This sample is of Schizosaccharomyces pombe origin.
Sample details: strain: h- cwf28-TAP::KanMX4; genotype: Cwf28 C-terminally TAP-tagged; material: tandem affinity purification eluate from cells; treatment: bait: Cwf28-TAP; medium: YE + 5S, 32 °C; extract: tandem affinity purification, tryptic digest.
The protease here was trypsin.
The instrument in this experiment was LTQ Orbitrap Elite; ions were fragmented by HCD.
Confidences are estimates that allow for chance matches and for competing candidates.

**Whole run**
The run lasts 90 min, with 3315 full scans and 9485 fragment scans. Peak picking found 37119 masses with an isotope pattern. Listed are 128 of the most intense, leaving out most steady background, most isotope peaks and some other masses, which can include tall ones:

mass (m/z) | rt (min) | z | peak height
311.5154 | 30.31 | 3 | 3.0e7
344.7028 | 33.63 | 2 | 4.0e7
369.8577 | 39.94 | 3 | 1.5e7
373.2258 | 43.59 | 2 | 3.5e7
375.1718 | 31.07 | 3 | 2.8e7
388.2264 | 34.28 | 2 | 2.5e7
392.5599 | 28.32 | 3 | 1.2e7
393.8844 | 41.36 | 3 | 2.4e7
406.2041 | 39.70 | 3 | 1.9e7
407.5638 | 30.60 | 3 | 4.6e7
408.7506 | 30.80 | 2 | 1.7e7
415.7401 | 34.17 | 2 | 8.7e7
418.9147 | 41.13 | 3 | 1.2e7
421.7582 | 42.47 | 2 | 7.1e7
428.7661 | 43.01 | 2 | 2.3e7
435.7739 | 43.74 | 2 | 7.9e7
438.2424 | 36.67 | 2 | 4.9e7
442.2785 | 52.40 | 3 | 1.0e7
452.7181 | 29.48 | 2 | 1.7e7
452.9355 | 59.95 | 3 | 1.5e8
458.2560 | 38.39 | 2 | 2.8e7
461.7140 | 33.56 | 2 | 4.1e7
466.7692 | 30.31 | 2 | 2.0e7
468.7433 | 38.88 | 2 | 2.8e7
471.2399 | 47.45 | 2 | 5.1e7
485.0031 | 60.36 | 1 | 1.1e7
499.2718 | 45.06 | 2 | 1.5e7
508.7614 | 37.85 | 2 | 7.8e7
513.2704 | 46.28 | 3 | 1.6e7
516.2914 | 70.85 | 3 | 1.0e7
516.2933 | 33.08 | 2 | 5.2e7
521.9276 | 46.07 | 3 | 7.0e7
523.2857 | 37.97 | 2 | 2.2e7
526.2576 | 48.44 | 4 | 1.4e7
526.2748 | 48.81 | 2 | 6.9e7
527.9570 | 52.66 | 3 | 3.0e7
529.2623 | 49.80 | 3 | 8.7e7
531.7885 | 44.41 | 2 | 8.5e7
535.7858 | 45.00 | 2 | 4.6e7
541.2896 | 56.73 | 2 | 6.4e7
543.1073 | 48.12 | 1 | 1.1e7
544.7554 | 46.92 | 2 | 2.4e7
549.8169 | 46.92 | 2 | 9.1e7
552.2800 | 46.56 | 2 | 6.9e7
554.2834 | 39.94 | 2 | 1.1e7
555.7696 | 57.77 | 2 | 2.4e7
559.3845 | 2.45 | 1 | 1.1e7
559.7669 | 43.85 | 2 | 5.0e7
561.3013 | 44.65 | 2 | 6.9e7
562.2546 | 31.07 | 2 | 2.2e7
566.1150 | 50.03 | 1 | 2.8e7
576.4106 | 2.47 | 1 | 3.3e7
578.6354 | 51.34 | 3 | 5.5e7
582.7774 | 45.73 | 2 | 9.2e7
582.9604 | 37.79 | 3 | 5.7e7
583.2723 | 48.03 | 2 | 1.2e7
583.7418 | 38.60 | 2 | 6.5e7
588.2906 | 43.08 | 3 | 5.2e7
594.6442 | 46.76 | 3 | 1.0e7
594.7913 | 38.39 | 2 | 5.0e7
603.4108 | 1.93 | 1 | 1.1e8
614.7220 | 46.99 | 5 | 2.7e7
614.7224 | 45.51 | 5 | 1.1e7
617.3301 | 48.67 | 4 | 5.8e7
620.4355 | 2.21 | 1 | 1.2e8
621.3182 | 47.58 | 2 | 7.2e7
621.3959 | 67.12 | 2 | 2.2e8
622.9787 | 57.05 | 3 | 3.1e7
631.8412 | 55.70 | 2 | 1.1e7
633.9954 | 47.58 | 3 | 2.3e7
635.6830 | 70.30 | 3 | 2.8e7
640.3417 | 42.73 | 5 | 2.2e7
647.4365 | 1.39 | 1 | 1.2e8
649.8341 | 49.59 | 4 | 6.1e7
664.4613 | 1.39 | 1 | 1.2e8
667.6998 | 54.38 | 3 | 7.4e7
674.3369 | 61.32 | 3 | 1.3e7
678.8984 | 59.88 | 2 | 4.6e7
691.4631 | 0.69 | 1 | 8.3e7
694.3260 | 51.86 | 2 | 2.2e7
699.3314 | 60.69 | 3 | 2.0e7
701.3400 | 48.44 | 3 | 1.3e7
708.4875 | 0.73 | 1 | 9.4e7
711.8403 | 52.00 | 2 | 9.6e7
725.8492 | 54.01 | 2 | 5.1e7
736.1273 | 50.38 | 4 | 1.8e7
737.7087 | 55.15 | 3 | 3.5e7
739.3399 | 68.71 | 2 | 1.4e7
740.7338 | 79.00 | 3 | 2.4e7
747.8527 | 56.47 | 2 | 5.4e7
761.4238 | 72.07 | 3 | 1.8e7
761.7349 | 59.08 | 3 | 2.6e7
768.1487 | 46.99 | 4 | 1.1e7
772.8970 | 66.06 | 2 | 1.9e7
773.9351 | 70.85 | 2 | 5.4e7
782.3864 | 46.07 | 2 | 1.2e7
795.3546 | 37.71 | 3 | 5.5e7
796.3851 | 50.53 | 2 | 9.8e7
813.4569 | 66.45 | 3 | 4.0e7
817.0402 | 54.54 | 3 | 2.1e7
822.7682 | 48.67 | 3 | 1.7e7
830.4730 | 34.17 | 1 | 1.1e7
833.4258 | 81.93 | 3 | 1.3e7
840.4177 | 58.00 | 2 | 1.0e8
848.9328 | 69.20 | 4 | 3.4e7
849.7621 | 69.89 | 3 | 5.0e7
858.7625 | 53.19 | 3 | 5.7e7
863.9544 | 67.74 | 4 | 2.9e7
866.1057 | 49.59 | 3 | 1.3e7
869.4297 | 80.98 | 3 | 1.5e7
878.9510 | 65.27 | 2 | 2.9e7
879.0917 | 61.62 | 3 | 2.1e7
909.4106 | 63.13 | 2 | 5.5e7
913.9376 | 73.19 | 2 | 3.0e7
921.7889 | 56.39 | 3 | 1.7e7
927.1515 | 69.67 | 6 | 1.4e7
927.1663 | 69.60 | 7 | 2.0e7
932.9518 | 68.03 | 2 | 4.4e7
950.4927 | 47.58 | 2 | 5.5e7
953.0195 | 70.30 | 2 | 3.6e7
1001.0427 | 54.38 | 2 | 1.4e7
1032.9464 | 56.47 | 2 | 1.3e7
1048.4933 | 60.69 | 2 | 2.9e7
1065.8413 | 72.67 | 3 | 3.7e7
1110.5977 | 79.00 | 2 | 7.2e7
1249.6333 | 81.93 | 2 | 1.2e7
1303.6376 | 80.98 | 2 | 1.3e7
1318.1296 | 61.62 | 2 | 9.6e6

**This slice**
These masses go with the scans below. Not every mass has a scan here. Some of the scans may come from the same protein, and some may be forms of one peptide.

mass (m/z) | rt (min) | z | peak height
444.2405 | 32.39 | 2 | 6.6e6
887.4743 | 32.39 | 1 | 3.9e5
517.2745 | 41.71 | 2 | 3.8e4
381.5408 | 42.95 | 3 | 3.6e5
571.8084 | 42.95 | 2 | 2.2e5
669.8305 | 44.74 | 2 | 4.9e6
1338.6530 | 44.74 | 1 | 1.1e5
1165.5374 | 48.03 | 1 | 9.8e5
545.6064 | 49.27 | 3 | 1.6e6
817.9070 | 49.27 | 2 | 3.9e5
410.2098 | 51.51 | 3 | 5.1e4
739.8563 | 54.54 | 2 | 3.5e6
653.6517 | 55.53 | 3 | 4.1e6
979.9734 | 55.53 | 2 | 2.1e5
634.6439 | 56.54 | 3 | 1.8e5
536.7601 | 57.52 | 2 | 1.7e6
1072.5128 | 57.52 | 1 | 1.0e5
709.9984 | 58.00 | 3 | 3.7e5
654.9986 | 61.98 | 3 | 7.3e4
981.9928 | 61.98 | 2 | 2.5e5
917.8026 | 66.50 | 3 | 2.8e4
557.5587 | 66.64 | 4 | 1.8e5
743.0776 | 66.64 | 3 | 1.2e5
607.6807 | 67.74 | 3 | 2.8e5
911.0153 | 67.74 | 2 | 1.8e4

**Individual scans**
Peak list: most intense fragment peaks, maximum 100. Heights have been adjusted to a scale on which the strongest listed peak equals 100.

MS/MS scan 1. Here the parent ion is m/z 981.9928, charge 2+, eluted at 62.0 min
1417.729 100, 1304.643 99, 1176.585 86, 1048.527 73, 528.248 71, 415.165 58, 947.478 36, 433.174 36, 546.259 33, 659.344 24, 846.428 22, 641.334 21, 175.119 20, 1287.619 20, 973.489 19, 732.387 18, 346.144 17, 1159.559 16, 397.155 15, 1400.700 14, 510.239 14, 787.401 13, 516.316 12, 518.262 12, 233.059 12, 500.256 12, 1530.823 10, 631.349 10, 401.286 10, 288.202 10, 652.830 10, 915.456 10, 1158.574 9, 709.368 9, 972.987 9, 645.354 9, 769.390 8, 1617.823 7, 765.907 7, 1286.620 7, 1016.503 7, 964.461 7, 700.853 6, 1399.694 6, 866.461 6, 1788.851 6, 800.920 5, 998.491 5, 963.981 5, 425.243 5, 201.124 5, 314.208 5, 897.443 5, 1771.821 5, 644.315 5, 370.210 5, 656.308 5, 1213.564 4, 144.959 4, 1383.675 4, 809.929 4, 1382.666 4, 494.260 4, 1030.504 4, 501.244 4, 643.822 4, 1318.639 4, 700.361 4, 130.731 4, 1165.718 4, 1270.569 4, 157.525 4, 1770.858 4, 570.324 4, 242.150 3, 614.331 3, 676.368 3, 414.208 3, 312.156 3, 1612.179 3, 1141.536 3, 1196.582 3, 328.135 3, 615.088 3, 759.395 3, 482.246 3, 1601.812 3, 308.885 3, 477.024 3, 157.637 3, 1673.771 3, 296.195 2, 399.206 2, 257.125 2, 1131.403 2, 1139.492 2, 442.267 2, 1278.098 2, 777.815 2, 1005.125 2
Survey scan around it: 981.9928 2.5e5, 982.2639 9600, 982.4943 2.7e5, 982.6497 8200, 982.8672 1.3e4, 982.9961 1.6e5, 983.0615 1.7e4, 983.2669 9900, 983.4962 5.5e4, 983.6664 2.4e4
What it could be:
* ECLSILQQTTNSEDLIR | high
Source protein: Elongator complex protein 1 (elp1, O59704)
Marked peaks: 175.119 y(1); 201.124 internal LS; 233.059 b(2); 242.150 internal LQ; 257.125 internal QQ; 288.202 y(2); 296.195 internal LSI-18; 314.208 internal LSI; 328.135 b(3)-18; 346.144 b(3); 370.210 internal LQQ; 401.286 y(3); 415.165 b(4)-18; 433.174 b(4); 442.267 internal SILQ; 516.316 y(4); 518.262 a(5); 528.248 b(5)-18; 546.259 b(5); 631.349 a(6); 641.334 b(6)-18; 643.822 y(11)-18^2; 644.315 y(11)-17^2; 645.354 y(5); 652.830 y(11)^2; 659.344 b(6); 700.361 y(12)-18^2; 700.853 y(12)-17^2; 709.368 y(12)^2; 732.387 y(6); 765.907 y(13)^2; 769.390 b(7)-18; 787.401 b(7); 800.920 y(14)-17^2; 846.428 y(7); 897.443 b(8)-18; 915.456 b(8); 947.478 y(8); 972.987 parent-18^2; 973.489 parent-17^2; 998.491 b(9)-18; 1016.503 b(9); 1030.504 y(9)-18; 1048.527 y(9); 1158.574 y(10)-18; 1159.559 y(10)-17; 1176.585 y(10); 1286.620 y(11)-18; 1287.619 y(11)-17; 1304.643 y(11); 1318.639 b(12); 1400.700 y(12)-17; 1417.729 y(12); 1530.823 y(13); 1617.823 y(14); 1770.858 b(16)-18; 1771.821 b(16)-17; 1788.851 b(16)

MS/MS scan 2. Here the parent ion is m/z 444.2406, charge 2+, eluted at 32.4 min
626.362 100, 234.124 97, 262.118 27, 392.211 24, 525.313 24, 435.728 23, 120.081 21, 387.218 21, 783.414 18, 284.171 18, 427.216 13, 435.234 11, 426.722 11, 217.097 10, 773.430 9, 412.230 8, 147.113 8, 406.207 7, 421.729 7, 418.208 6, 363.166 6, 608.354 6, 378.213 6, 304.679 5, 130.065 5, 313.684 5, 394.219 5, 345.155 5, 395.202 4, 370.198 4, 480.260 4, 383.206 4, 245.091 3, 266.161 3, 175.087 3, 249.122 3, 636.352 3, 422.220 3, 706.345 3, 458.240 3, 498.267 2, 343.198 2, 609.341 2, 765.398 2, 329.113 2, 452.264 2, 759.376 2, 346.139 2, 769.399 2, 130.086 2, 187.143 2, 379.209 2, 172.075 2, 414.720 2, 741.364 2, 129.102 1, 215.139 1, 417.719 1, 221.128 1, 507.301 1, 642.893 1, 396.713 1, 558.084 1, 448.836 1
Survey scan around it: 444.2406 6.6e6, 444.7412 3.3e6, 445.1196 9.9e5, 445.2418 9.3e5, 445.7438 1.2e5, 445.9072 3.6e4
What it could be:
* NFTIQHK | high
Source protein: Elongator complex protein 1 (elp1, O59704)
Marked peaks: 120.081 Imm-F; 129.102 y(1)-18; 130.086 y(1)-17; 147.113 y(1); 187.143 internal TI-28; 215.139 internal TI; 221.128 internal FT-28; 234.124 a(2); 245.091 b(2)-17; 249.122 internal FT; 262.118 b(2); 266.161 y(2)-18; 284.171 y(2); 304.679 y(5)-18^2; 313.684 y(5)^2; 343.198 internal TIQ; 345.155 b(3)-18; 346.139 b(3)-17; 363.166 b(3); 378.213 y(6)-18^2; 379.209 internal IQH; 387.218 y(6)^2; 394.219 y(3)-18; 395.202 y(3)-17; 412.230 y(3); 435.234 parent-18^2; 435.728 parent-17^2; 458.240 b(4)-18; 480.260 internal TIQH; 507.301 y(4)-18; 525.313 y(4); 608.354 y(5)-18; 609.341 y(5)-17; 626.362 y(5); 741.364 b(6); 773.430 y(6)

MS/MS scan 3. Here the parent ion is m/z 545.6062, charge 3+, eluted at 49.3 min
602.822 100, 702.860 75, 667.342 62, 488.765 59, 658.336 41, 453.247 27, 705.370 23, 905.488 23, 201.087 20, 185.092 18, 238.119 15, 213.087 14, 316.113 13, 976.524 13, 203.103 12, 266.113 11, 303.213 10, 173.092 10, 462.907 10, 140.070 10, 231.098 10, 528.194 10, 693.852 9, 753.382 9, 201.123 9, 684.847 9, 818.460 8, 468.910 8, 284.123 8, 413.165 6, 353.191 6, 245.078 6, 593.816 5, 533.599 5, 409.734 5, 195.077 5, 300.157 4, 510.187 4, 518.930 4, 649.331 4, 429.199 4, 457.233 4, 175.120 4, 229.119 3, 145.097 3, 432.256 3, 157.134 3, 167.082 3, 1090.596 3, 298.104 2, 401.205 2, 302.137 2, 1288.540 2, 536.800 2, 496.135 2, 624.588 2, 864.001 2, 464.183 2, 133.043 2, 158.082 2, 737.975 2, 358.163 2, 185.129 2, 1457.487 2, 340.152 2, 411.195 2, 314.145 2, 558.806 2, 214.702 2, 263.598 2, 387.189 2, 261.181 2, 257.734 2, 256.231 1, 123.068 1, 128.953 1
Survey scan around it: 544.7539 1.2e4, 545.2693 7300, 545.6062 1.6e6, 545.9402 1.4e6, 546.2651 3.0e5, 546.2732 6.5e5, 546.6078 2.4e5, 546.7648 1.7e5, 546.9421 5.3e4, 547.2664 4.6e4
What it could be:
* ETAEDLASLC(cam)IEKR | high
Source protein: Elongator complex protein 1 (elp1, O59704)
Marked peaks: 133.043 Imm-C(cam); 145.097 internal TA-28; 157.134 internal LA-28; 173.092 internal TA; 175.120 y(1); 185.129 internal LA; 201.087 internal AE; 201.123 internal SL; 203.103 a(2); 213.087 b(2)-18; 229.119 internal DL; 231.098 b(2); 245.078 internal ED; 284.123 b(3)-18; 298.104 internal AED-18; 300.157 internal DLA; 302.137 b(3); 303.213 y(2); 316.113 internal AED; 340.152 internal EDL-18; 353.191 y(5)^2; 358.163 internal EDL; 387.189 internal DLAS; 409.734 y(6)^2; 413.165 b(4)-18; 429.199 internal AEDL; 432.256 y(3); 453.247 y(7)^2; 468.910 y(12)^3; 488.765 y(8)^2; 528.194 b(5)-18; 593.816 y(10)-18^2; 602.822 y(10)^2; 658.336 y(11)-18^2; 667.342 y(11)^2; 693.852 y(12)-18^2; 702.860 y(12)^2; 705.370 y(5); 753.382 y(13)^2; 818.460 y(6); 905.488 y(7); 976.524 y(8)

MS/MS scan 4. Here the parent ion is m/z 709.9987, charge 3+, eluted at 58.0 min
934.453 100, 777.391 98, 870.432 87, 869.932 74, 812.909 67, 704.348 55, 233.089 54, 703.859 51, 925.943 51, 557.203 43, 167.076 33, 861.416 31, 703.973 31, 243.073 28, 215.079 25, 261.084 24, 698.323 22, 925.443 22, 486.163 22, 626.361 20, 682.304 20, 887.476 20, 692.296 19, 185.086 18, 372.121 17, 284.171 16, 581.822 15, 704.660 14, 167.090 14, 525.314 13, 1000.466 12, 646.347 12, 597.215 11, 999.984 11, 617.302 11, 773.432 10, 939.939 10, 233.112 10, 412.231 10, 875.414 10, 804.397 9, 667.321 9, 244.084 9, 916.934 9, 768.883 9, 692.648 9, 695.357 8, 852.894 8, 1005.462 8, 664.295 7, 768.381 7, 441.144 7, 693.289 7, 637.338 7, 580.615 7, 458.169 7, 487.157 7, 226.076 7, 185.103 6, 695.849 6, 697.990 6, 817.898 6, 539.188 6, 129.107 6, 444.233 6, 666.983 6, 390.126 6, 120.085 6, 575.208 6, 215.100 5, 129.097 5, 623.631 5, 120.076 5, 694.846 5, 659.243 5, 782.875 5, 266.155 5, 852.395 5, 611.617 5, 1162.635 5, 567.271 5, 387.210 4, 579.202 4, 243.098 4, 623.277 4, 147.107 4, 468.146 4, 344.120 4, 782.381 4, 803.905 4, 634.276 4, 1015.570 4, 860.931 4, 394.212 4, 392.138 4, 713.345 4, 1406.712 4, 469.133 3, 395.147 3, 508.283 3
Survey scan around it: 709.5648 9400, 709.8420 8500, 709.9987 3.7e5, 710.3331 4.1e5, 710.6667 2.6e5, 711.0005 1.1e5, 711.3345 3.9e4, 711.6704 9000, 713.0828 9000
Against scan 2, this peptide measures about 1240.51 Da heavier. Shared peaks include that scan's y(2), y(3), y(4), y(5) and y(6).
What it could be:
* EMENAFDEFKNFTIQHK | high
Source protein: Elongator complex protein 1 (elp1, O59704)
Marked peaks: 284.171 y(2); 372.121 b(3)-18; 412.231 y(3); 486.163 b(4)-18; 508.283 y(8)^2; 525.314 y(4); 557.203 b(5)-18; 575.208 b(5); 581.822 y(9)^2; 626.361 y(5); 637.338 y(10)-18^2; 646.347 y(10)^2; 666.983 y(16)^3; 667.321 y(16)^3 isotope; 694.846 y(11)-18^2; 703.859 y(11)^2; 768.381 y(12)-18^2; 768.883 y(12)-17^2; 773.432 y(6); 777.391 y(12)^2; 803.905 y(13)-18^2; 804.397 y(13)-17^2; 812.909 y(13)^2; 860.931 y(14)-18^2; 861.416 y(14)-17^2; 869.932 y(14)^2; 870.432 y(14)^2 isotope; 887.476 y(7); 925.443 y(15)-18^2; 925.943 y(15)-17^2; 934.453 y(15)^2; 999.984 y(16)^2; 1015.570 y(8); 1162.635 y(9); 1406.712 y(11)

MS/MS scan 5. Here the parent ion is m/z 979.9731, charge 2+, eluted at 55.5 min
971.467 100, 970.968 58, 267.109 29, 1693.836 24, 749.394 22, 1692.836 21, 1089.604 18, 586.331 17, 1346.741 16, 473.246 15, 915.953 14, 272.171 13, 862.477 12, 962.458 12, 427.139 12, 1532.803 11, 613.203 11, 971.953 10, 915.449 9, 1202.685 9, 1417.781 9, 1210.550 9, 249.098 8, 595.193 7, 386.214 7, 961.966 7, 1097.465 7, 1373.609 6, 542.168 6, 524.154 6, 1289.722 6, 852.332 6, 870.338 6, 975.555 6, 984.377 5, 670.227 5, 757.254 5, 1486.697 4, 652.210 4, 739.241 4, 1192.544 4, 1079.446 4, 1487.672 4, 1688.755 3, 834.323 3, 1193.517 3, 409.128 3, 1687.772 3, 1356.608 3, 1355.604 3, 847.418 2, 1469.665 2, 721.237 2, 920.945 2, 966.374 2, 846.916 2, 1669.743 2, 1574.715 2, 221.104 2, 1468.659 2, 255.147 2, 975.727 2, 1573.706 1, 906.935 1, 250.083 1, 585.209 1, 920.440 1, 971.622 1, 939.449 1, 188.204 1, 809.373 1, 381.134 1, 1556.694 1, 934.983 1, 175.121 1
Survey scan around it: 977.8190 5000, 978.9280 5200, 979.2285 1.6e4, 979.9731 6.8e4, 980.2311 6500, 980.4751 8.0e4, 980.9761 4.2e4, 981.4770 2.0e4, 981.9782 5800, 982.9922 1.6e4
What it could be:
* EHC(cam)DAGSINLLYLSNPR | high
Source protein: Elongator complex protein 1 (elp1, O59704)
Marked peaks: 175.121 y(1); 249.098 b(2)-18; 255.147 y(2)-17; 267.109 b(2); 272.171 y(2); 386.214 y(3); 409.128 b(3)-18; 427.139 b(3); 473.246 y(4); 524.154 b(4)-18; 542.168 b(4); 585.209 a(5); 586.331 y(5); 595.193 b(5)-18; 613.203 b(5); 652.210 b(6)-18; 670.227 b(6); 739.241 b(7)-18; 749.394 y(6); 757.254 b(7); 846.916 y(15)^2; 847.418 y(15)^2 isotope; 852.332 b(8)-18; 862.477 y(7); 870.338 b(8); 906.935 y(16)-17^2; 915.449 y(16)^2; 915.953 y(16)^2 isotope; 966.374 b(9)-18; 970.968 parent-18^2; 971.467 parent-17^2; 975.555 y(8); 984.377 b(9); 1079.446 b(10)-18; 1089.604 y(9); 1097.465 b(10); 1192.544 b(11)-18; 1193.517 b(11)-17; 1202.685 y(10); 1210.550 b(11); 1289.722 y(11); 1346.741 y(12); 1355.604 b(12)-18; 1356.608 b(12)-18 isotope; 1373.609 b(12); 1417.781 y(13); 1469.665 b(13)-17; 1486.697 b(13); 1532.803 y(14); 1556.694 b(14)-17; 1687.772 b(15); 1692.836 y(15); 1693.836 y(15) isotope

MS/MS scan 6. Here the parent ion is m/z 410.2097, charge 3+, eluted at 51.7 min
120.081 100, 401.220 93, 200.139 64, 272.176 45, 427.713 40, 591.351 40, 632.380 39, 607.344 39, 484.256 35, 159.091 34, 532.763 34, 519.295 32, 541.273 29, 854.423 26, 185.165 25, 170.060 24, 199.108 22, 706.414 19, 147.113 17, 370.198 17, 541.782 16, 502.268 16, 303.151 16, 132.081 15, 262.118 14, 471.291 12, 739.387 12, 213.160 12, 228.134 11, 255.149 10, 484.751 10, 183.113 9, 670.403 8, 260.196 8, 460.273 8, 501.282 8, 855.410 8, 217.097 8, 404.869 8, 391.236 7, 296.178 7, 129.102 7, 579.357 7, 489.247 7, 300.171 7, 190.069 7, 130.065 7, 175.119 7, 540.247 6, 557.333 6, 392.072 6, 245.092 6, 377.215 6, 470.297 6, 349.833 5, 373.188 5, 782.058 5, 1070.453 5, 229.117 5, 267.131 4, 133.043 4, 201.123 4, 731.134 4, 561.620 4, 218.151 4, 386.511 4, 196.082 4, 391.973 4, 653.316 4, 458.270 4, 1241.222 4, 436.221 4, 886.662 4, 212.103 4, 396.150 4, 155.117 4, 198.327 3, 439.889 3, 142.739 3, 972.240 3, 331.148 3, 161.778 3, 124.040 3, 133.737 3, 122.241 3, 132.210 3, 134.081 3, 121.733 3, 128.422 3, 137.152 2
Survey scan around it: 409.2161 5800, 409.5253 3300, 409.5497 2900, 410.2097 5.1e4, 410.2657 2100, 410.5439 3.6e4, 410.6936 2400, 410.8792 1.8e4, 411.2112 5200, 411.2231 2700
What it could be:
* FNIDC(cam)YLKR | high
Source protein: Elongator complex protein 1 (elp1, O59704)
Marked peaks: 120.081 Imm-F; 133.043 Imm-C(cam); 175.119 y(1); 200.139 y(3)-17^2; 245.092 b(2)-17; 262.118 b(2); 370.198 y(5)^2; 427.713 y(6)^2; 484.256 y(7)^2; 532.763 y(8)-17^2; 541.273 y(8)^2; 579.357 y(4); 739.387 y(5); 854.423 y(6)

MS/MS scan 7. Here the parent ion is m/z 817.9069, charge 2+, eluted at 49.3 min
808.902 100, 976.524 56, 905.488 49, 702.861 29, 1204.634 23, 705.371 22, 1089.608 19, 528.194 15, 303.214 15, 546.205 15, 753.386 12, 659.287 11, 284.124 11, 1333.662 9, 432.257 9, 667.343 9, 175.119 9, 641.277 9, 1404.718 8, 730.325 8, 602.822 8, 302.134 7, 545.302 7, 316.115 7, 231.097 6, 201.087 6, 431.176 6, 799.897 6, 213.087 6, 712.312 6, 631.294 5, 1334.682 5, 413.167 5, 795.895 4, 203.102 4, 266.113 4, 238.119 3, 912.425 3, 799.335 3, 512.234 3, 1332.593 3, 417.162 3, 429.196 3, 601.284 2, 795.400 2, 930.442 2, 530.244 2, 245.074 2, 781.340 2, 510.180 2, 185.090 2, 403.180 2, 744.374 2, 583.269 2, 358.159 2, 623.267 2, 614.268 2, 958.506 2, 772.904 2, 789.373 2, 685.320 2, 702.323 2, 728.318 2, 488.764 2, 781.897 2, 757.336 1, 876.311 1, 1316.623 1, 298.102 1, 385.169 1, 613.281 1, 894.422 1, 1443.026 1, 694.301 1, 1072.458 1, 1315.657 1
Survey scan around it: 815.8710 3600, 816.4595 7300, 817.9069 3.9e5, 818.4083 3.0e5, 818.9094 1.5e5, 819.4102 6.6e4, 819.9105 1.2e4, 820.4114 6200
The same neutral mass as scan 3, at another charge and at about the same time. The peaks in common include that scan's y(5), y(7), y(8), y(8)^2, y(10)^2, y(11)^2, y(12)^2 and y(13)^2.
What it could be:
* ETAEDLASLC(cam)IEKR | high
Source protein: Elongator complex protein 1 (elp1, O59704)
Marked peaks: 175.119 y(1); 201.087 internal AE; 203.102 a(2); 213.087 b(2)-18; 231.097 b(2); 245.074 internal ED; 284.124 b(3)-18; 298.102 internal AED-18; 302.134 b(3); 303.214 y(2); 316.115 internal AED; 358.159 internal EDL; 403.180 a(4); 413.167 b(4)-18; 417.162 internal TAED; 429.196 internal AEDL; 431.176 b(4); 432.257 y(3); 488.764 y(8)^2; 528.194 b(5)-18; 545.302 y(9)^2; 546.205 b(5); 602.822 y(10)^2; 631.294 a(6); 641.277 b(6)-18; 659.287 b(6); 667.343 y(11)^2; 702.861 y(12)^2; 705.371 y(5); 712.312 b(7)-18; 730.325 b(7); 744.374 y(13)-18^2; 753.386 y(13)^2; 808.902 parent-18^2; 905.488 y(7); 912.425 b(9)-18; 930.442 b(9); 958.506 y(8)-18; 976.524 y(8); 1072.458 b(10)-18; 1089.608 y(9); 1204.634 y(10); 1315.657 y(11)-18; 1332.593 b(12); 1404.718 y(12)

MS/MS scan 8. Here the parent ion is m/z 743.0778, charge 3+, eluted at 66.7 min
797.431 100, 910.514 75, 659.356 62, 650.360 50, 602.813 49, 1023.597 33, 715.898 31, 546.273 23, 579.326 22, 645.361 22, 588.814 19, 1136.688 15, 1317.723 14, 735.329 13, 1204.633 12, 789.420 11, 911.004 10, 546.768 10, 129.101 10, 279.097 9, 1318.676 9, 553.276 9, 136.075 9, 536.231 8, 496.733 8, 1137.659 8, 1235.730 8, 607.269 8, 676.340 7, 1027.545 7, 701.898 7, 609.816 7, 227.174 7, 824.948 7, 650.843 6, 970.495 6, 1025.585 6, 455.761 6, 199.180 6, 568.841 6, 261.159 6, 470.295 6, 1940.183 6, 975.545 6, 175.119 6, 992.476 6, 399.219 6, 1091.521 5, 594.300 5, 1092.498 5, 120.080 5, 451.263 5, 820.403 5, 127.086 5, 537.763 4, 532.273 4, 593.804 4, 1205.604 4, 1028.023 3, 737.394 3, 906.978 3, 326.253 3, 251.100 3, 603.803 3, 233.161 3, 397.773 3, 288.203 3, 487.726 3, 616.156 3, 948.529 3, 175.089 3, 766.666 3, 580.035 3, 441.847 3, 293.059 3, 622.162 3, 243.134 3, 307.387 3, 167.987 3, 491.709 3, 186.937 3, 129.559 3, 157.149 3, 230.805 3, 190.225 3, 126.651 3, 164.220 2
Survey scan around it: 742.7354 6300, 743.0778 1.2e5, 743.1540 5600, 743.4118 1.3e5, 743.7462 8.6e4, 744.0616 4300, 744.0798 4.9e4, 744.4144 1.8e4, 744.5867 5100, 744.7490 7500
What it could be:
* YDKEAQKEVLIIFAQYLR | high
Source protein: Elongator complex protein 1 (elp1, O59704)
Marked peaks: 120.080 Imm-F; 136.075 Imm-Y; 175.119 y(1); 199.180 internal LI-28; 227.174 internal LI; 251.100 a(2); 261.159 internal IF; 279.097 b(2); 288.203 y(2); 399.219 y(6)^2; 451.263 y(3); 455.761 y(7)^2; 470.295 internal KEVL; 487.726 b(8)-18^2; 496.733 b(8)^2; 536.231 b(4); 537.763 b(9)-17^2; 546.273 b(9)^2; 568.841 y(9)^2; 579.326 y(4); 593.804 b(10)-18^2; 594.300 b(10)-17^2; 602.813 b(10)^2; 607.269 b(5); 650.360 y(5); 650.843 b(11)-17^2; 659.356 b(11)^2; 715.898 b(12)^2; 735.329 b(6); 737.394 parent-17^3; 789.420 b(13)^2; 797.431 y(6); 824.948 b(14)^2; 910.514 y(7); 911.004 y(15)^2; 970.495 b(16)^2; 992.476 b(8); 1023.597 y(8); 1091.521 b(9); 1136.688 y(9); 1204.633 b(10); 1235.730 y(10); 1317.723 b(11)

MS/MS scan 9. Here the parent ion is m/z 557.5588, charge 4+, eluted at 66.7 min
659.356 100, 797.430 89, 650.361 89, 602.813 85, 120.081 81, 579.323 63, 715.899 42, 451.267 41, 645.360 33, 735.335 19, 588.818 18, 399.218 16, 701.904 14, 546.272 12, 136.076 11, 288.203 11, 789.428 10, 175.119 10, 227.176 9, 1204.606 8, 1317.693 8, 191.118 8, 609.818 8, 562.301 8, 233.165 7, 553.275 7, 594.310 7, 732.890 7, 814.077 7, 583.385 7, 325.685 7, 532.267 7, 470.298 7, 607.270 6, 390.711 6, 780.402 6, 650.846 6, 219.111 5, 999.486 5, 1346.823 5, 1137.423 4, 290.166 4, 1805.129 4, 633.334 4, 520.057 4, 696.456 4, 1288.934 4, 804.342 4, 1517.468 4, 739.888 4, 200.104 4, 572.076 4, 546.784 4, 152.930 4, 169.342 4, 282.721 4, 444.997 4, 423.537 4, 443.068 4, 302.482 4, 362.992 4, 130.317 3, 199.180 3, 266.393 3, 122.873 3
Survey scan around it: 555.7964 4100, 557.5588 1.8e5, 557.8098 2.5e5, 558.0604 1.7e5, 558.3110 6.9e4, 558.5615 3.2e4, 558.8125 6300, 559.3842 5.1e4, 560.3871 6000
The same neutral mass as scan 8, in a different charge state and at about the same time. Shared peaks include that scan's b(13)^2, y(1), y(2), y(3), y(4), y(5), y(6) and y(6)^2.
What it could be:
* YDKEAQKEVLIIFAQYLR | high
Source protein: Elongator complex protein 1 (elp1, O59704)
Marked peaks: 120.081 Imm-F; 136.076 Imm-Y; 175.119 y(1); 191.118 internal FA-28; 199.180 internal LI-28; 200.104 internal AQ; 219.111 internal FA; 227.176 internal LI; 288.203 y(2); 290.166 y(4)^2; 325.685 y(5)^2; 399.218 y(6)^2; 451.267 y(3); 470.298 internal KEVL; 546.272 b(9)^2; 562.301 y(4)-17; 579.323 y(4); 602.813 b(10)^2; 607.270 b(5); 633.334 y(5)-17; 650.361 y(5); 650.846 b(11)-17^2; 659.356 b(11)^2; 715.899 b(12)^2; 735.335 b(6); 780.402 y(6)-17; 789.428 b(13)^2; 797.430 y(6); 1204.606 b(10); 1317.693 b(11)

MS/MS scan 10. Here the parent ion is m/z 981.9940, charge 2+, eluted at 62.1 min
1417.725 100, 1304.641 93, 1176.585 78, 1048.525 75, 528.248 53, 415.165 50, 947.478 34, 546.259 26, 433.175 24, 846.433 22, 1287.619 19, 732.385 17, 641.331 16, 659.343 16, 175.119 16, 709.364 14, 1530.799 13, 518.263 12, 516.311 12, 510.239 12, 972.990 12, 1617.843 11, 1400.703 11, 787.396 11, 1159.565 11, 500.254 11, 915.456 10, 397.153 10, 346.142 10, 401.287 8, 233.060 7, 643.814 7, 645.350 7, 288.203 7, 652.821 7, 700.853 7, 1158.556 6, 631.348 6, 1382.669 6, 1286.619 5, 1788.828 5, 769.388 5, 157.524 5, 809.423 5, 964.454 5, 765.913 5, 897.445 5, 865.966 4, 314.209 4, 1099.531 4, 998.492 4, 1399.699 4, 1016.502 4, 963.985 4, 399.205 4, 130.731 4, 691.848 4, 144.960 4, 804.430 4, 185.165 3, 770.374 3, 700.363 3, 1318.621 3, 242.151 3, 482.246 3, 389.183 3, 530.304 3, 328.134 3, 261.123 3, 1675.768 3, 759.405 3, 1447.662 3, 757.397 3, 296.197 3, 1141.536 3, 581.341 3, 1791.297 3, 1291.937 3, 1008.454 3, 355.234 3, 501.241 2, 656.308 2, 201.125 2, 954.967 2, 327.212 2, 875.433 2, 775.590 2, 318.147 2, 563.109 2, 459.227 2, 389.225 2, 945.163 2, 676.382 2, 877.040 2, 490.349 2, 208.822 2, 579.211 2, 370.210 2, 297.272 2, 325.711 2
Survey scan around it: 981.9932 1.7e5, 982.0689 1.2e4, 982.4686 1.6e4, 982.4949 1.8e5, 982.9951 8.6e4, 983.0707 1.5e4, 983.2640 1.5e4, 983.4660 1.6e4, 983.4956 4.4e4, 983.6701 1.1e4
Same precursor as scan 1 and at about the same time. Recurring here: scan 1's y(10), y(11), y(11)^2, y(12), y(12)^2, y(13), y(13)^2 and y(14).
What it could be:
* ECLSILQQTTNSEDLIR | high
Source protein: Elongator complex protein 1 (elp1, O59704)
Marked peaks: 175.119 y(1); 201.125 internal LS; 233.060 b(2); 242.151 internal LQ; 288.203 y(2); 296.197 internal LSI-18; 314.209 internal LSI; 318.147 a(3); 328.134 b(3)-18; 346.142 b(3); 355.234 internal ILQ; 370.210 internal LQQ; 401.287 y(3); 415.165 b(4)-18; 433.175 b(4); 516.311 y(4); 518.263 a(5); 528.248 b(5)-18; 546.259 b(5); 631.348 a(6); 641.331 b(6)-18; 643.814 y(11)-18^2; 645.350 y(5); 652.821 y(11)^2; 659.343 b(6); 700.363 y(12)-18^2; 700.853 y(12)-17^2; 709.364 y(12)^2; 732.385 y(6); 757.397 y(13)-17^2; 759.405 a(7); 765.913 y(13)^2; 769.388 b(7)-18; 770.374 b(7)-17; 787.396 b(7); 809.423 y(14)^2; 846.433 y(7); 865.966 y(15)^2; 897.445 b(8)-18; 915.456 b(8); 947.478 y(8); 972.990 parent-18^2; 998.492 b(9)-18; 1016.502 b(9); 1048.525 y(9); 1099.531 b(10)-18; 1158.556 y(10)-18; 1159.565 y(10)-17; 1176.585 y(10); 1286.619 y(11)-18; 1287.619 y(11)-17; 1304.641 y(11); 1318.621 b(12); 1399.699 y(12)-18; 1400.703 y(12)-17; 1417.725 y(12); 1447.662 b(13); 1530.799 y(13); 1617.843 y(14); 1675.768 b(15)

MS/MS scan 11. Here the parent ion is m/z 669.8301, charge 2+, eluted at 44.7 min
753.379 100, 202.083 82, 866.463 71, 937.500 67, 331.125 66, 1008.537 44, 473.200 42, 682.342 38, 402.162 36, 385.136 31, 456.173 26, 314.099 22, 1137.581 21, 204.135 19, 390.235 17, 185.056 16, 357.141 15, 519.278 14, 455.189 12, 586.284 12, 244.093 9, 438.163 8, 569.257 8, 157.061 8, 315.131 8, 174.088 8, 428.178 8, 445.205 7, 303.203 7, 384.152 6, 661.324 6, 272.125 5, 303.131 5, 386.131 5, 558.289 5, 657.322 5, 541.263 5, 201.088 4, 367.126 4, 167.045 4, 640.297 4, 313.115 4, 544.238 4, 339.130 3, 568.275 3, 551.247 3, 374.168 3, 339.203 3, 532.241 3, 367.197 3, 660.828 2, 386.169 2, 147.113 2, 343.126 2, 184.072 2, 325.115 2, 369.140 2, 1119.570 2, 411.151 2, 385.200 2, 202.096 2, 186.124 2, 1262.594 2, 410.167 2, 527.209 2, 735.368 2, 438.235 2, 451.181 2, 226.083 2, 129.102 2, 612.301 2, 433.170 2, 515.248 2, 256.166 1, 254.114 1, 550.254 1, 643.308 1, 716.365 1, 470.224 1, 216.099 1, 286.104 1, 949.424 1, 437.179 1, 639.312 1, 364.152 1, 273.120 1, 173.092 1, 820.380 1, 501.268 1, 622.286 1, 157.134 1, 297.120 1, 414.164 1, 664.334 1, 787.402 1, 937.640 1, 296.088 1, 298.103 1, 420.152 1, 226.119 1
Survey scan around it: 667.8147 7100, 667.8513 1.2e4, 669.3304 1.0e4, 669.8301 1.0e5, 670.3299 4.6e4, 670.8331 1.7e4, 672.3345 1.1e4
What it could be:
* SNEAAIAYESVGK | high
Source protein: Elongator complex protein 1 (elp1, O59704)
Marked peaks: 129.102 y(1)-18; 147.113 y(1); 173.092 internal EA-28; 174.088 a(2); 184.072 b(2)-18; 185.056 b(2)-17; 186.124 y(2)-18; 201.088 internal EA; 202.083 b(2); 204.135 y(2); 216.099 internal NE-28; 226.083 internal NE-18; 244.093 internal NE; 254.114 internal EAA-18; 256.166 internal AAI; 272.125 internal EAA; 297.120 internal NEA-18; 303.131 a(3); 303.203 y(3); 313.115 b(3)-18; 314.099 b(3)-17; 315.131 internal NEA; 331.125 b(3); 364.152 internal AYE; 374.168 a(4); 384.152 b(4)-18; 385.136 b(4)-17; 386.169 internal NEAA; 390.235 y(4); 402.162 b(4); 445.205 a(5); 451.181 internal AYES; 455.189 b(5)-18; 456.173 b(5)-17; 473.200 b(5); 501.268 y(5)-18; 519.278 y(5); 558.289 a(6); 568.275 b(6)-18; 569.257 b(6)-17; 586.284 b(6); 639.312 b(7)-18; 640.297 b(7)-17; 657.322 b(7); 660.828 parent-18^2; 661.324 parent-17^2; 664.334 y(6)-18; 682.342 y(6); 735.368 y(7)-18; 753.379 y(7); 820.380 b(8); 866.463 y(8); 937.500 y(9); 949.424 b(9); 1008.537 y(10); 1119.570 y(11)-18; 1137.581 y(11)

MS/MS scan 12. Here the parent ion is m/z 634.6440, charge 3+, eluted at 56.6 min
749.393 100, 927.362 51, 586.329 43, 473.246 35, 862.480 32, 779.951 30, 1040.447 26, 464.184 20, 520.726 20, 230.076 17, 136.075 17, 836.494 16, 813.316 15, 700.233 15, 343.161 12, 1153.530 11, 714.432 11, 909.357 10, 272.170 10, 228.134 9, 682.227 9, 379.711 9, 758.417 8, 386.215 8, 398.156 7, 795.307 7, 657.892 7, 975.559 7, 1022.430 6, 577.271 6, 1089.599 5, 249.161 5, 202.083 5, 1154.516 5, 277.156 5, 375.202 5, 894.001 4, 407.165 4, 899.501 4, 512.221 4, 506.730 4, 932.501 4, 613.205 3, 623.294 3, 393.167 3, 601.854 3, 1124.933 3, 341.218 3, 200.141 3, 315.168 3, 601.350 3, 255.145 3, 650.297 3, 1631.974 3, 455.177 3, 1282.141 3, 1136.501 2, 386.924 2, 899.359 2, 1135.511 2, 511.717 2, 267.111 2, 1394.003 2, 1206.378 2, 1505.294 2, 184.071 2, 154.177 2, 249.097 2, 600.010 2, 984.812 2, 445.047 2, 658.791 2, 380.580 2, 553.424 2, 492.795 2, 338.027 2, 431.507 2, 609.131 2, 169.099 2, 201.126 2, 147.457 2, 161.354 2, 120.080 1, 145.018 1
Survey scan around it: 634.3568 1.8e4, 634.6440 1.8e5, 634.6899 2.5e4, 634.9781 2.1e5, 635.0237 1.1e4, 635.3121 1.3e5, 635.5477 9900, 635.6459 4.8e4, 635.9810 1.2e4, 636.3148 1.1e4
Against scan 5, the neutral mass is about 57.02 Da lighter. Recurring here: scan 5's y(2), y(3), y(4), y(5), y(6), y(7), y(8) and y(9). Moved by the same mass: scan 5's b(6) to 613.205, b(7) to 700.233, b(8) to 813.316, b(9) to 927.362, b(10) to 1040.447.
What it could be:
* EHCDAGSINLLYLSNPR | high
Source protein: Elongator complex protein 1 (elp1, O59704)
Marked peaks: 136.075 Imm-Y; 184.071 internal SN-18; 200.141 internal IN-28; 202.083 internal SN; 228.134 internal IN; 249.097 b(2)-18; 249.161 internal LY-28; 255.145 y(2)-17; 267.111 b(2); 272.170 y(2); 277.156 internal LY; 315.168 internal SIN; 341.218 internal INL; 375.202 y(6)^2; 386.215 y(3); 398.156 b(8)-18^2; 407.165 b(8)^2; 455.177 b(9)-18^2; 464.184 b(9)^2; 473.246 y(4); 511.717 b(10)-18^2; 512.221 b(10)-17^2; 520.726 b(10)^2; 577.271 b(11)^2; 586.329 y(5); 601.854 y(10)^2; 613.205 b(6); 650.297 b(12)-17^2; 658.791 b(12)^2; 682.227 b(7)-18; 700.233 b(7); 749.393 y(6); 795.307 b(8)-18; 813.316 b(8); 862.480 y(7); 909.357 b(9)-18; 927.362 b(9); 975.559 y(8); 1022.430 b(10)-18; 1040.447 b(10); 1089.599 y(9); 1135.511 b(11)-18; 1136.501 b(11)-17; 1153.530 b(11)

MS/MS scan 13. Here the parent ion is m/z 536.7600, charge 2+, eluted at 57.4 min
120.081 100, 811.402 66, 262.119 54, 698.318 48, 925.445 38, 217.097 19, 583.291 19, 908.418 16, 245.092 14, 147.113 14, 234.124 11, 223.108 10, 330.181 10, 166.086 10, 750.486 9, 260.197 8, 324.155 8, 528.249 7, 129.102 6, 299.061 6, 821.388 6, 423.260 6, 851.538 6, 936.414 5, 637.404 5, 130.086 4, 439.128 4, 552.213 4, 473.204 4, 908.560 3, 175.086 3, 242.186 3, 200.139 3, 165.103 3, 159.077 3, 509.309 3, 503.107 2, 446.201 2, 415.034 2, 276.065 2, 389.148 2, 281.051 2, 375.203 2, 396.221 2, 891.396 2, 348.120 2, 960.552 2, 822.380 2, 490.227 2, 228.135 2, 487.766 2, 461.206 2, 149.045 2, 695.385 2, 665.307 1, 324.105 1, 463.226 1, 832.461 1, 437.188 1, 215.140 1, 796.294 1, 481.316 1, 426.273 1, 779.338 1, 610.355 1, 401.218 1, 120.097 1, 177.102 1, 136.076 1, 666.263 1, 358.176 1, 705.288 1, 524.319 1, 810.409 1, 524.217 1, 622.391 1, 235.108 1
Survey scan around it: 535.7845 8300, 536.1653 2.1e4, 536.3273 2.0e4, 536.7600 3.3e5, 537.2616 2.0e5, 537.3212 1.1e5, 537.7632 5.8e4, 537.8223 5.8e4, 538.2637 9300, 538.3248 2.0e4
Compared with scan 6, the neutral mass is about 156.10 Da lighter. The peaks in common include that scan's b(2). Moved by the same mass, divided by the ion's charge: scan 6's y(4) to 423.260 (y(3) here), y(5) to 583.291 (y(4) here), y(6) to 698.318 (y(5) here), y(8)^2 to 463.226 (y(7)^2 here).
What it could be:
* FNIDC(cam)YLK | high
Source protein: Elongator complex protein 1 (elp1, O59704)
Marked peaks: 120.081 Imm-F; 129.102 y(1)-18; 130.086 y(1)-17; 136.076 Imm-Y; 147.113 y(1); 200.139 internal NI-28; 228.135 internal NI; 234.124 a(2); 242.186 y(2)-18; 245.092 b(2)-17; 260.197 y(2); 262.119 b(2); 276.065 internal DC(cam); 358.176 b(3)-17; 375.203 b(3); 389.148 internal IDC(cam); 423.260 y(3); 437.188 internal C(cam)YL; 439.128 internal DC(cam)Y; 463.226 y(7)^2; 473.204 b(4)-17; 490.227 b(4); 528.249 parent-17^2; 552.213 internal IDC(cam)Y; 583.291 y(4); 698.318 y(5); 796.294 b(6)-17; 811.402 y(6); 908.418 y(7)-17; 925.445 y(7)

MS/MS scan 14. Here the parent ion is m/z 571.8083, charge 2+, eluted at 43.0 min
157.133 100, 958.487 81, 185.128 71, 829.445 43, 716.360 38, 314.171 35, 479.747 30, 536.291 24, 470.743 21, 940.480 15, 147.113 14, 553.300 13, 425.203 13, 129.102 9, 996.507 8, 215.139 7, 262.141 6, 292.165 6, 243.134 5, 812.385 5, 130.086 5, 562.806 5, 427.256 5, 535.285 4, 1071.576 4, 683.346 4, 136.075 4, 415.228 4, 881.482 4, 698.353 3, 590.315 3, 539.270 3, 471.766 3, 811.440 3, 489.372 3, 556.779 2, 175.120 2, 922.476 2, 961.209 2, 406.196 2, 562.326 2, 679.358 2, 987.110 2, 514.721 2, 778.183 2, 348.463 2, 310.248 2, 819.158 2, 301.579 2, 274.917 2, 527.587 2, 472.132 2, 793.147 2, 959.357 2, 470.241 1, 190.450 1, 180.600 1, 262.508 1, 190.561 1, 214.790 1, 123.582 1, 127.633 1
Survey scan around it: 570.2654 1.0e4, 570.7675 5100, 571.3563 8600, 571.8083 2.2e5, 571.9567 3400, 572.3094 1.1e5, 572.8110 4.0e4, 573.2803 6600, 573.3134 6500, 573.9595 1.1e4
What it could be:
* ALELYKYDK | high
Source protein: Elongator complex protein 1 (elp1, O59704)
Marked peaks: 129.102 y(1)-18; 130.086 y(1)-17; 136.075 Imm-Y; 147.113 y(1); 157.133 a(2); 185.128 b(2); 215.139 internal LE-28; 243.134 internal LE; 262.141 y(2); 292.165 internal YK; 314.171 b(3); 406.196 internal ELY; 415.228 y(6)^2; 425.203 y(3); 427.256 b(4); 470.743 y(7)-18^2; 479.747 y(7)^2; 535.285 y(4)-18; 536.291 y(8)^2; 553.300 y(4); 562.326 a(5); 562.806 parent-18^2; 590.315 b(5); 698.353 y(5)-18; 716.360 y(5); 811.440 y(6)-18; 829.445 y(6); 881.482 b(7); 940.480 y(7)-18; 958.487 y(7); 996.507 b(8); 1071.576 y(8)

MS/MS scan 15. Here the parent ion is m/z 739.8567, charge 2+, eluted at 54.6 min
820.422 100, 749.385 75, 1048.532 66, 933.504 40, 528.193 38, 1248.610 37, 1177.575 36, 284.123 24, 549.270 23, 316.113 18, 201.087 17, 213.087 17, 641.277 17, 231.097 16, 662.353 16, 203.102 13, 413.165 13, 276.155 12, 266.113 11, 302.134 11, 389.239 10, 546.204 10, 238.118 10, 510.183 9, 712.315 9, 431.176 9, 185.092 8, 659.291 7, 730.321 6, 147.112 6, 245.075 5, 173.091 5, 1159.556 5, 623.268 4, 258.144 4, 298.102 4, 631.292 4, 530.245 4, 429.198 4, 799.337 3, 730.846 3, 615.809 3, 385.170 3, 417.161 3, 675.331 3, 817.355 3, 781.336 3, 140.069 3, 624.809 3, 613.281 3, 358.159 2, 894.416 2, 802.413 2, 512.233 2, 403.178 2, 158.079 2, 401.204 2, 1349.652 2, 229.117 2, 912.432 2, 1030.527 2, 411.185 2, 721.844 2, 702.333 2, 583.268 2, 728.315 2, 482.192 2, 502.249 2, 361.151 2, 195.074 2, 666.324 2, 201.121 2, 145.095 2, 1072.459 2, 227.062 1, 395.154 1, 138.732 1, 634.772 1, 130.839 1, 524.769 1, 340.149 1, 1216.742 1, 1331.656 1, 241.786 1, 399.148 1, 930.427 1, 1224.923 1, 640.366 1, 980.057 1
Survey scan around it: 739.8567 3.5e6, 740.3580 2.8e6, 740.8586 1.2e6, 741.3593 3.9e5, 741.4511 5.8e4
Relative to scan 3, the neutral mass is about 156.10 Da lighter. Recurring here: that scan's b(2) and b(3). Shifted by that mass: scan 3's y(2) to 147.112 (y(1) here), y(3) to 276.155 (y(2) here), y(5) to 549.270 (y(4) here), y(6) to 662.353 (y(5) here), y(7) to 749.385 (y(6) here).
What it could be:
* ETAEDLASLC(cam)IEK | high
Source protein: Elongator complex protein 1 (elp1, O59704)
Marked peaks: 145.095 internal TA-28; 147.112 y(1); 173.091 internal TA; 201.087 internal AE; 201.121 internal SL; 203.102 a(2); 213.087 b(2)-18; 229.117 internal DL; 231.097 b(2); 245.075 internal ED; 258.144 y(2)-18; 276.155 y(2); 284.123 b(3)-18; 298.102 internal AED-18; 302.134 b(3); 316.113 internal AED; 340.149 internal EDL-18; 358.159 internal EDL; 361.151 internal SLC(cam); 389.239 y(3); 413.165 b(4)-18; 417.161 internal TAED; 429.198 internal AEDL; 431.176 b(4); 524.769 y(9)^2; 528.193 b(5)-18; 546.204 b(5); 549.270 y(4); 615.809 y(11)-18^2; 624.809 y(11)^2; 631.292 a(6); 641.277 b(6)-18; 659.291 b(6); 662.353 y(5); 666.324 y(12)-18^2; 675.331 y(12)^2; 702.333 a(7); 712.315 b(7)-18; 730.321 b(7); 730.846 parent-18^2; 749.385 y(6); 802.413 y(7)-18; 817.355 b(8); 820.422 y(7); 912.432 b(9)-18; 933.504 y(8); 1030.527 y(9)-18; 1048.532 y(9); 1072.459 b(10)-18; 1159.556 y(10)-18; 1177.575 y(10); 1248.610 y(11); 1331.656 y(12)-18; 1349.652 y(12)

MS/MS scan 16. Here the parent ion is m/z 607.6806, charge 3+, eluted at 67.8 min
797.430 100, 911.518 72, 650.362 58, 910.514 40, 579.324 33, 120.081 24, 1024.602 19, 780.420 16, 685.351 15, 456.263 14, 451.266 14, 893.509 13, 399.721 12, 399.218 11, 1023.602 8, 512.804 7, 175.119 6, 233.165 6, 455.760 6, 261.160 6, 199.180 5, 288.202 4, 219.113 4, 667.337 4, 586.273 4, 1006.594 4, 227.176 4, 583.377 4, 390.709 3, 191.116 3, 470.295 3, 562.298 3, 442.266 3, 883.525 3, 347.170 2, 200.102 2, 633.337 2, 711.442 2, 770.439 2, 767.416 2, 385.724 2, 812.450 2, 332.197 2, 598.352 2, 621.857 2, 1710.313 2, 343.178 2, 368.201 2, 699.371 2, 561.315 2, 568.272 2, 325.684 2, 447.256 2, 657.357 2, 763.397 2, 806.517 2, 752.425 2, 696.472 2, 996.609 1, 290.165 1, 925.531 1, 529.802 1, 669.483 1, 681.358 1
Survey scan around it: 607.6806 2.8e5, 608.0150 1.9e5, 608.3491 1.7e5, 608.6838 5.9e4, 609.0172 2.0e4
Against scan 9, this peptide measures about 406.19 Da lighter. Shared peaks include that scan's y(2), y(3), y(4), y(4)^2, y(5), y(5)^2, y(6) and y(6)^2. Moved by the same mass, divided by the ion's charge: scan 9's b(9)^2 to 343.178 (b(6)^2 here), b(10)^2 to 399.721 (b(7)^2 here), b(11) to 911.518 (b(8) here), b(11)^2 to 456.263 (b(8)^2 here), b(12)^2 to 512.804 (b(9)^2 here).
What it could be:
* EAQKEVLIIFAQYLR | high
Source protein: Elongator complex protein 1 (elp1, O59704)
Marked peaks: 120.081 Imm-F; 175.119 y(1); 191.116 internal FA-28; 199.180 internal LI-28; 200.102 internal AQ; 219.113 internal FA; 227.176 internal LI; 233.165 internal IF-28; 261.160 internal IF; 288.202 y(2); 290.165 y(4)^2; 325.684 y(5)^2; 332.197 internal IFA; 343.178 b(6)^2; 347.170 internal FAQ; 399.218 y(6)^2; 399.721 b(7)^2; 447.256 b(8)-18^2; 451.266 y(3); 455.760 y(7)^2; 456.263 b(8)^2; 470.295 internal KEVL; 512.804 b(9)^2; 561.315 y(4)-18; 562.298 y(4)-17; 568.272 b(5)-18; 579.324 y(4); 621.857 b(11)^2; 633.337 y(5)-17; 650.362 y(5); 657.357 a(6); 667.337 b(6)-18; 685.351 b(6); 767.416 b(13)^2; 780.420 b(7)-18; 797.430 y(6); 883.525 a(8); 893.509 b(8)-18; 910.514 y(7); 911.518 b(8); 996.609 a(9); 1006.594 b(9)-18; 1023.602 y(8); 1024.602 b(9)

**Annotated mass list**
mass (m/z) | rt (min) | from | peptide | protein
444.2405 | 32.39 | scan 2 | NFTIQHK | elp1
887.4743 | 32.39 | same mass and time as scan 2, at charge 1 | NFTIQHK | elp1
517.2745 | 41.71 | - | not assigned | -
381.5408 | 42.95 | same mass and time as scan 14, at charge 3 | ALELYKYDK | elp1
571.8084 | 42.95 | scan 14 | ALELYKYDK | elp1
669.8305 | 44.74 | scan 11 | SNEAAIAYESVGK | elp1
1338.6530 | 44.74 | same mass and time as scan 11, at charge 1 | SNEAAIAYESVGK | elp1
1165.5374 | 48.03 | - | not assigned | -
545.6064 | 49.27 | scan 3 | ETAEDLASLC(cam)IEKR | elp1
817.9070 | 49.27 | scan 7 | ETAEDLASLC(cam)IEKR | elp1
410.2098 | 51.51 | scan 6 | FNIDC(cam)YLKR | elp1
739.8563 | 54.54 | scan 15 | ETAEDLASLC(cam)IEK | elp1
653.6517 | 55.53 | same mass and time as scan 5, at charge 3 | EHC(cam)DAGSINLLYLSNPR | elp1
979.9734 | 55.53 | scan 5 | EHC(cam)DAGSINLLYLSNPR | elp1
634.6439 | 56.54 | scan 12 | EHCDAGSINLLYLSNPR | elp1
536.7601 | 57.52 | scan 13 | FNIDC(cam)YLK | elp1
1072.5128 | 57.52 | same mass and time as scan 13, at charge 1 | FNIDC(cam)YLK | elp1
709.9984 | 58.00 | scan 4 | EMENAFDEFKNFTIQHK | elp1
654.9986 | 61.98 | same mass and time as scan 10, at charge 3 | ECLSILQQTTNSEDLIR | elp1
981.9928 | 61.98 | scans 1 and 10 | ECLSILQQTTNSEDLIR | elp1
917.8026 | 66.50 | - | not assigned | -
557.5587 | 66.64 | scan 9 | YDKEAQKEVLIIFAQYLR | elp1
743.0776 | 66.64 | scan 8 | YDKEAQKEVLIIFAQYLR | elp1
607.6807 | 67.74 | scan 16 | EAQKEVLIIFAQYLR | elp1
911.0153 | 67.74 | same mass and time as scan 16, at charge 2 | EAQKEVLIIFAQYLR | elp1

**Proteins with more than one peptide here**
- Scans 1, 2, 3, 4, 5, 6, 7, 8, 9, 10, 11, 12, 13, 14, 15 and 16: 12 peptides of Elongator complex protein 1 (elp1, O59704). These scans cover residues 879-887, 897-913, 918-941, 946-958 and 974-1021 of its 1253 residues.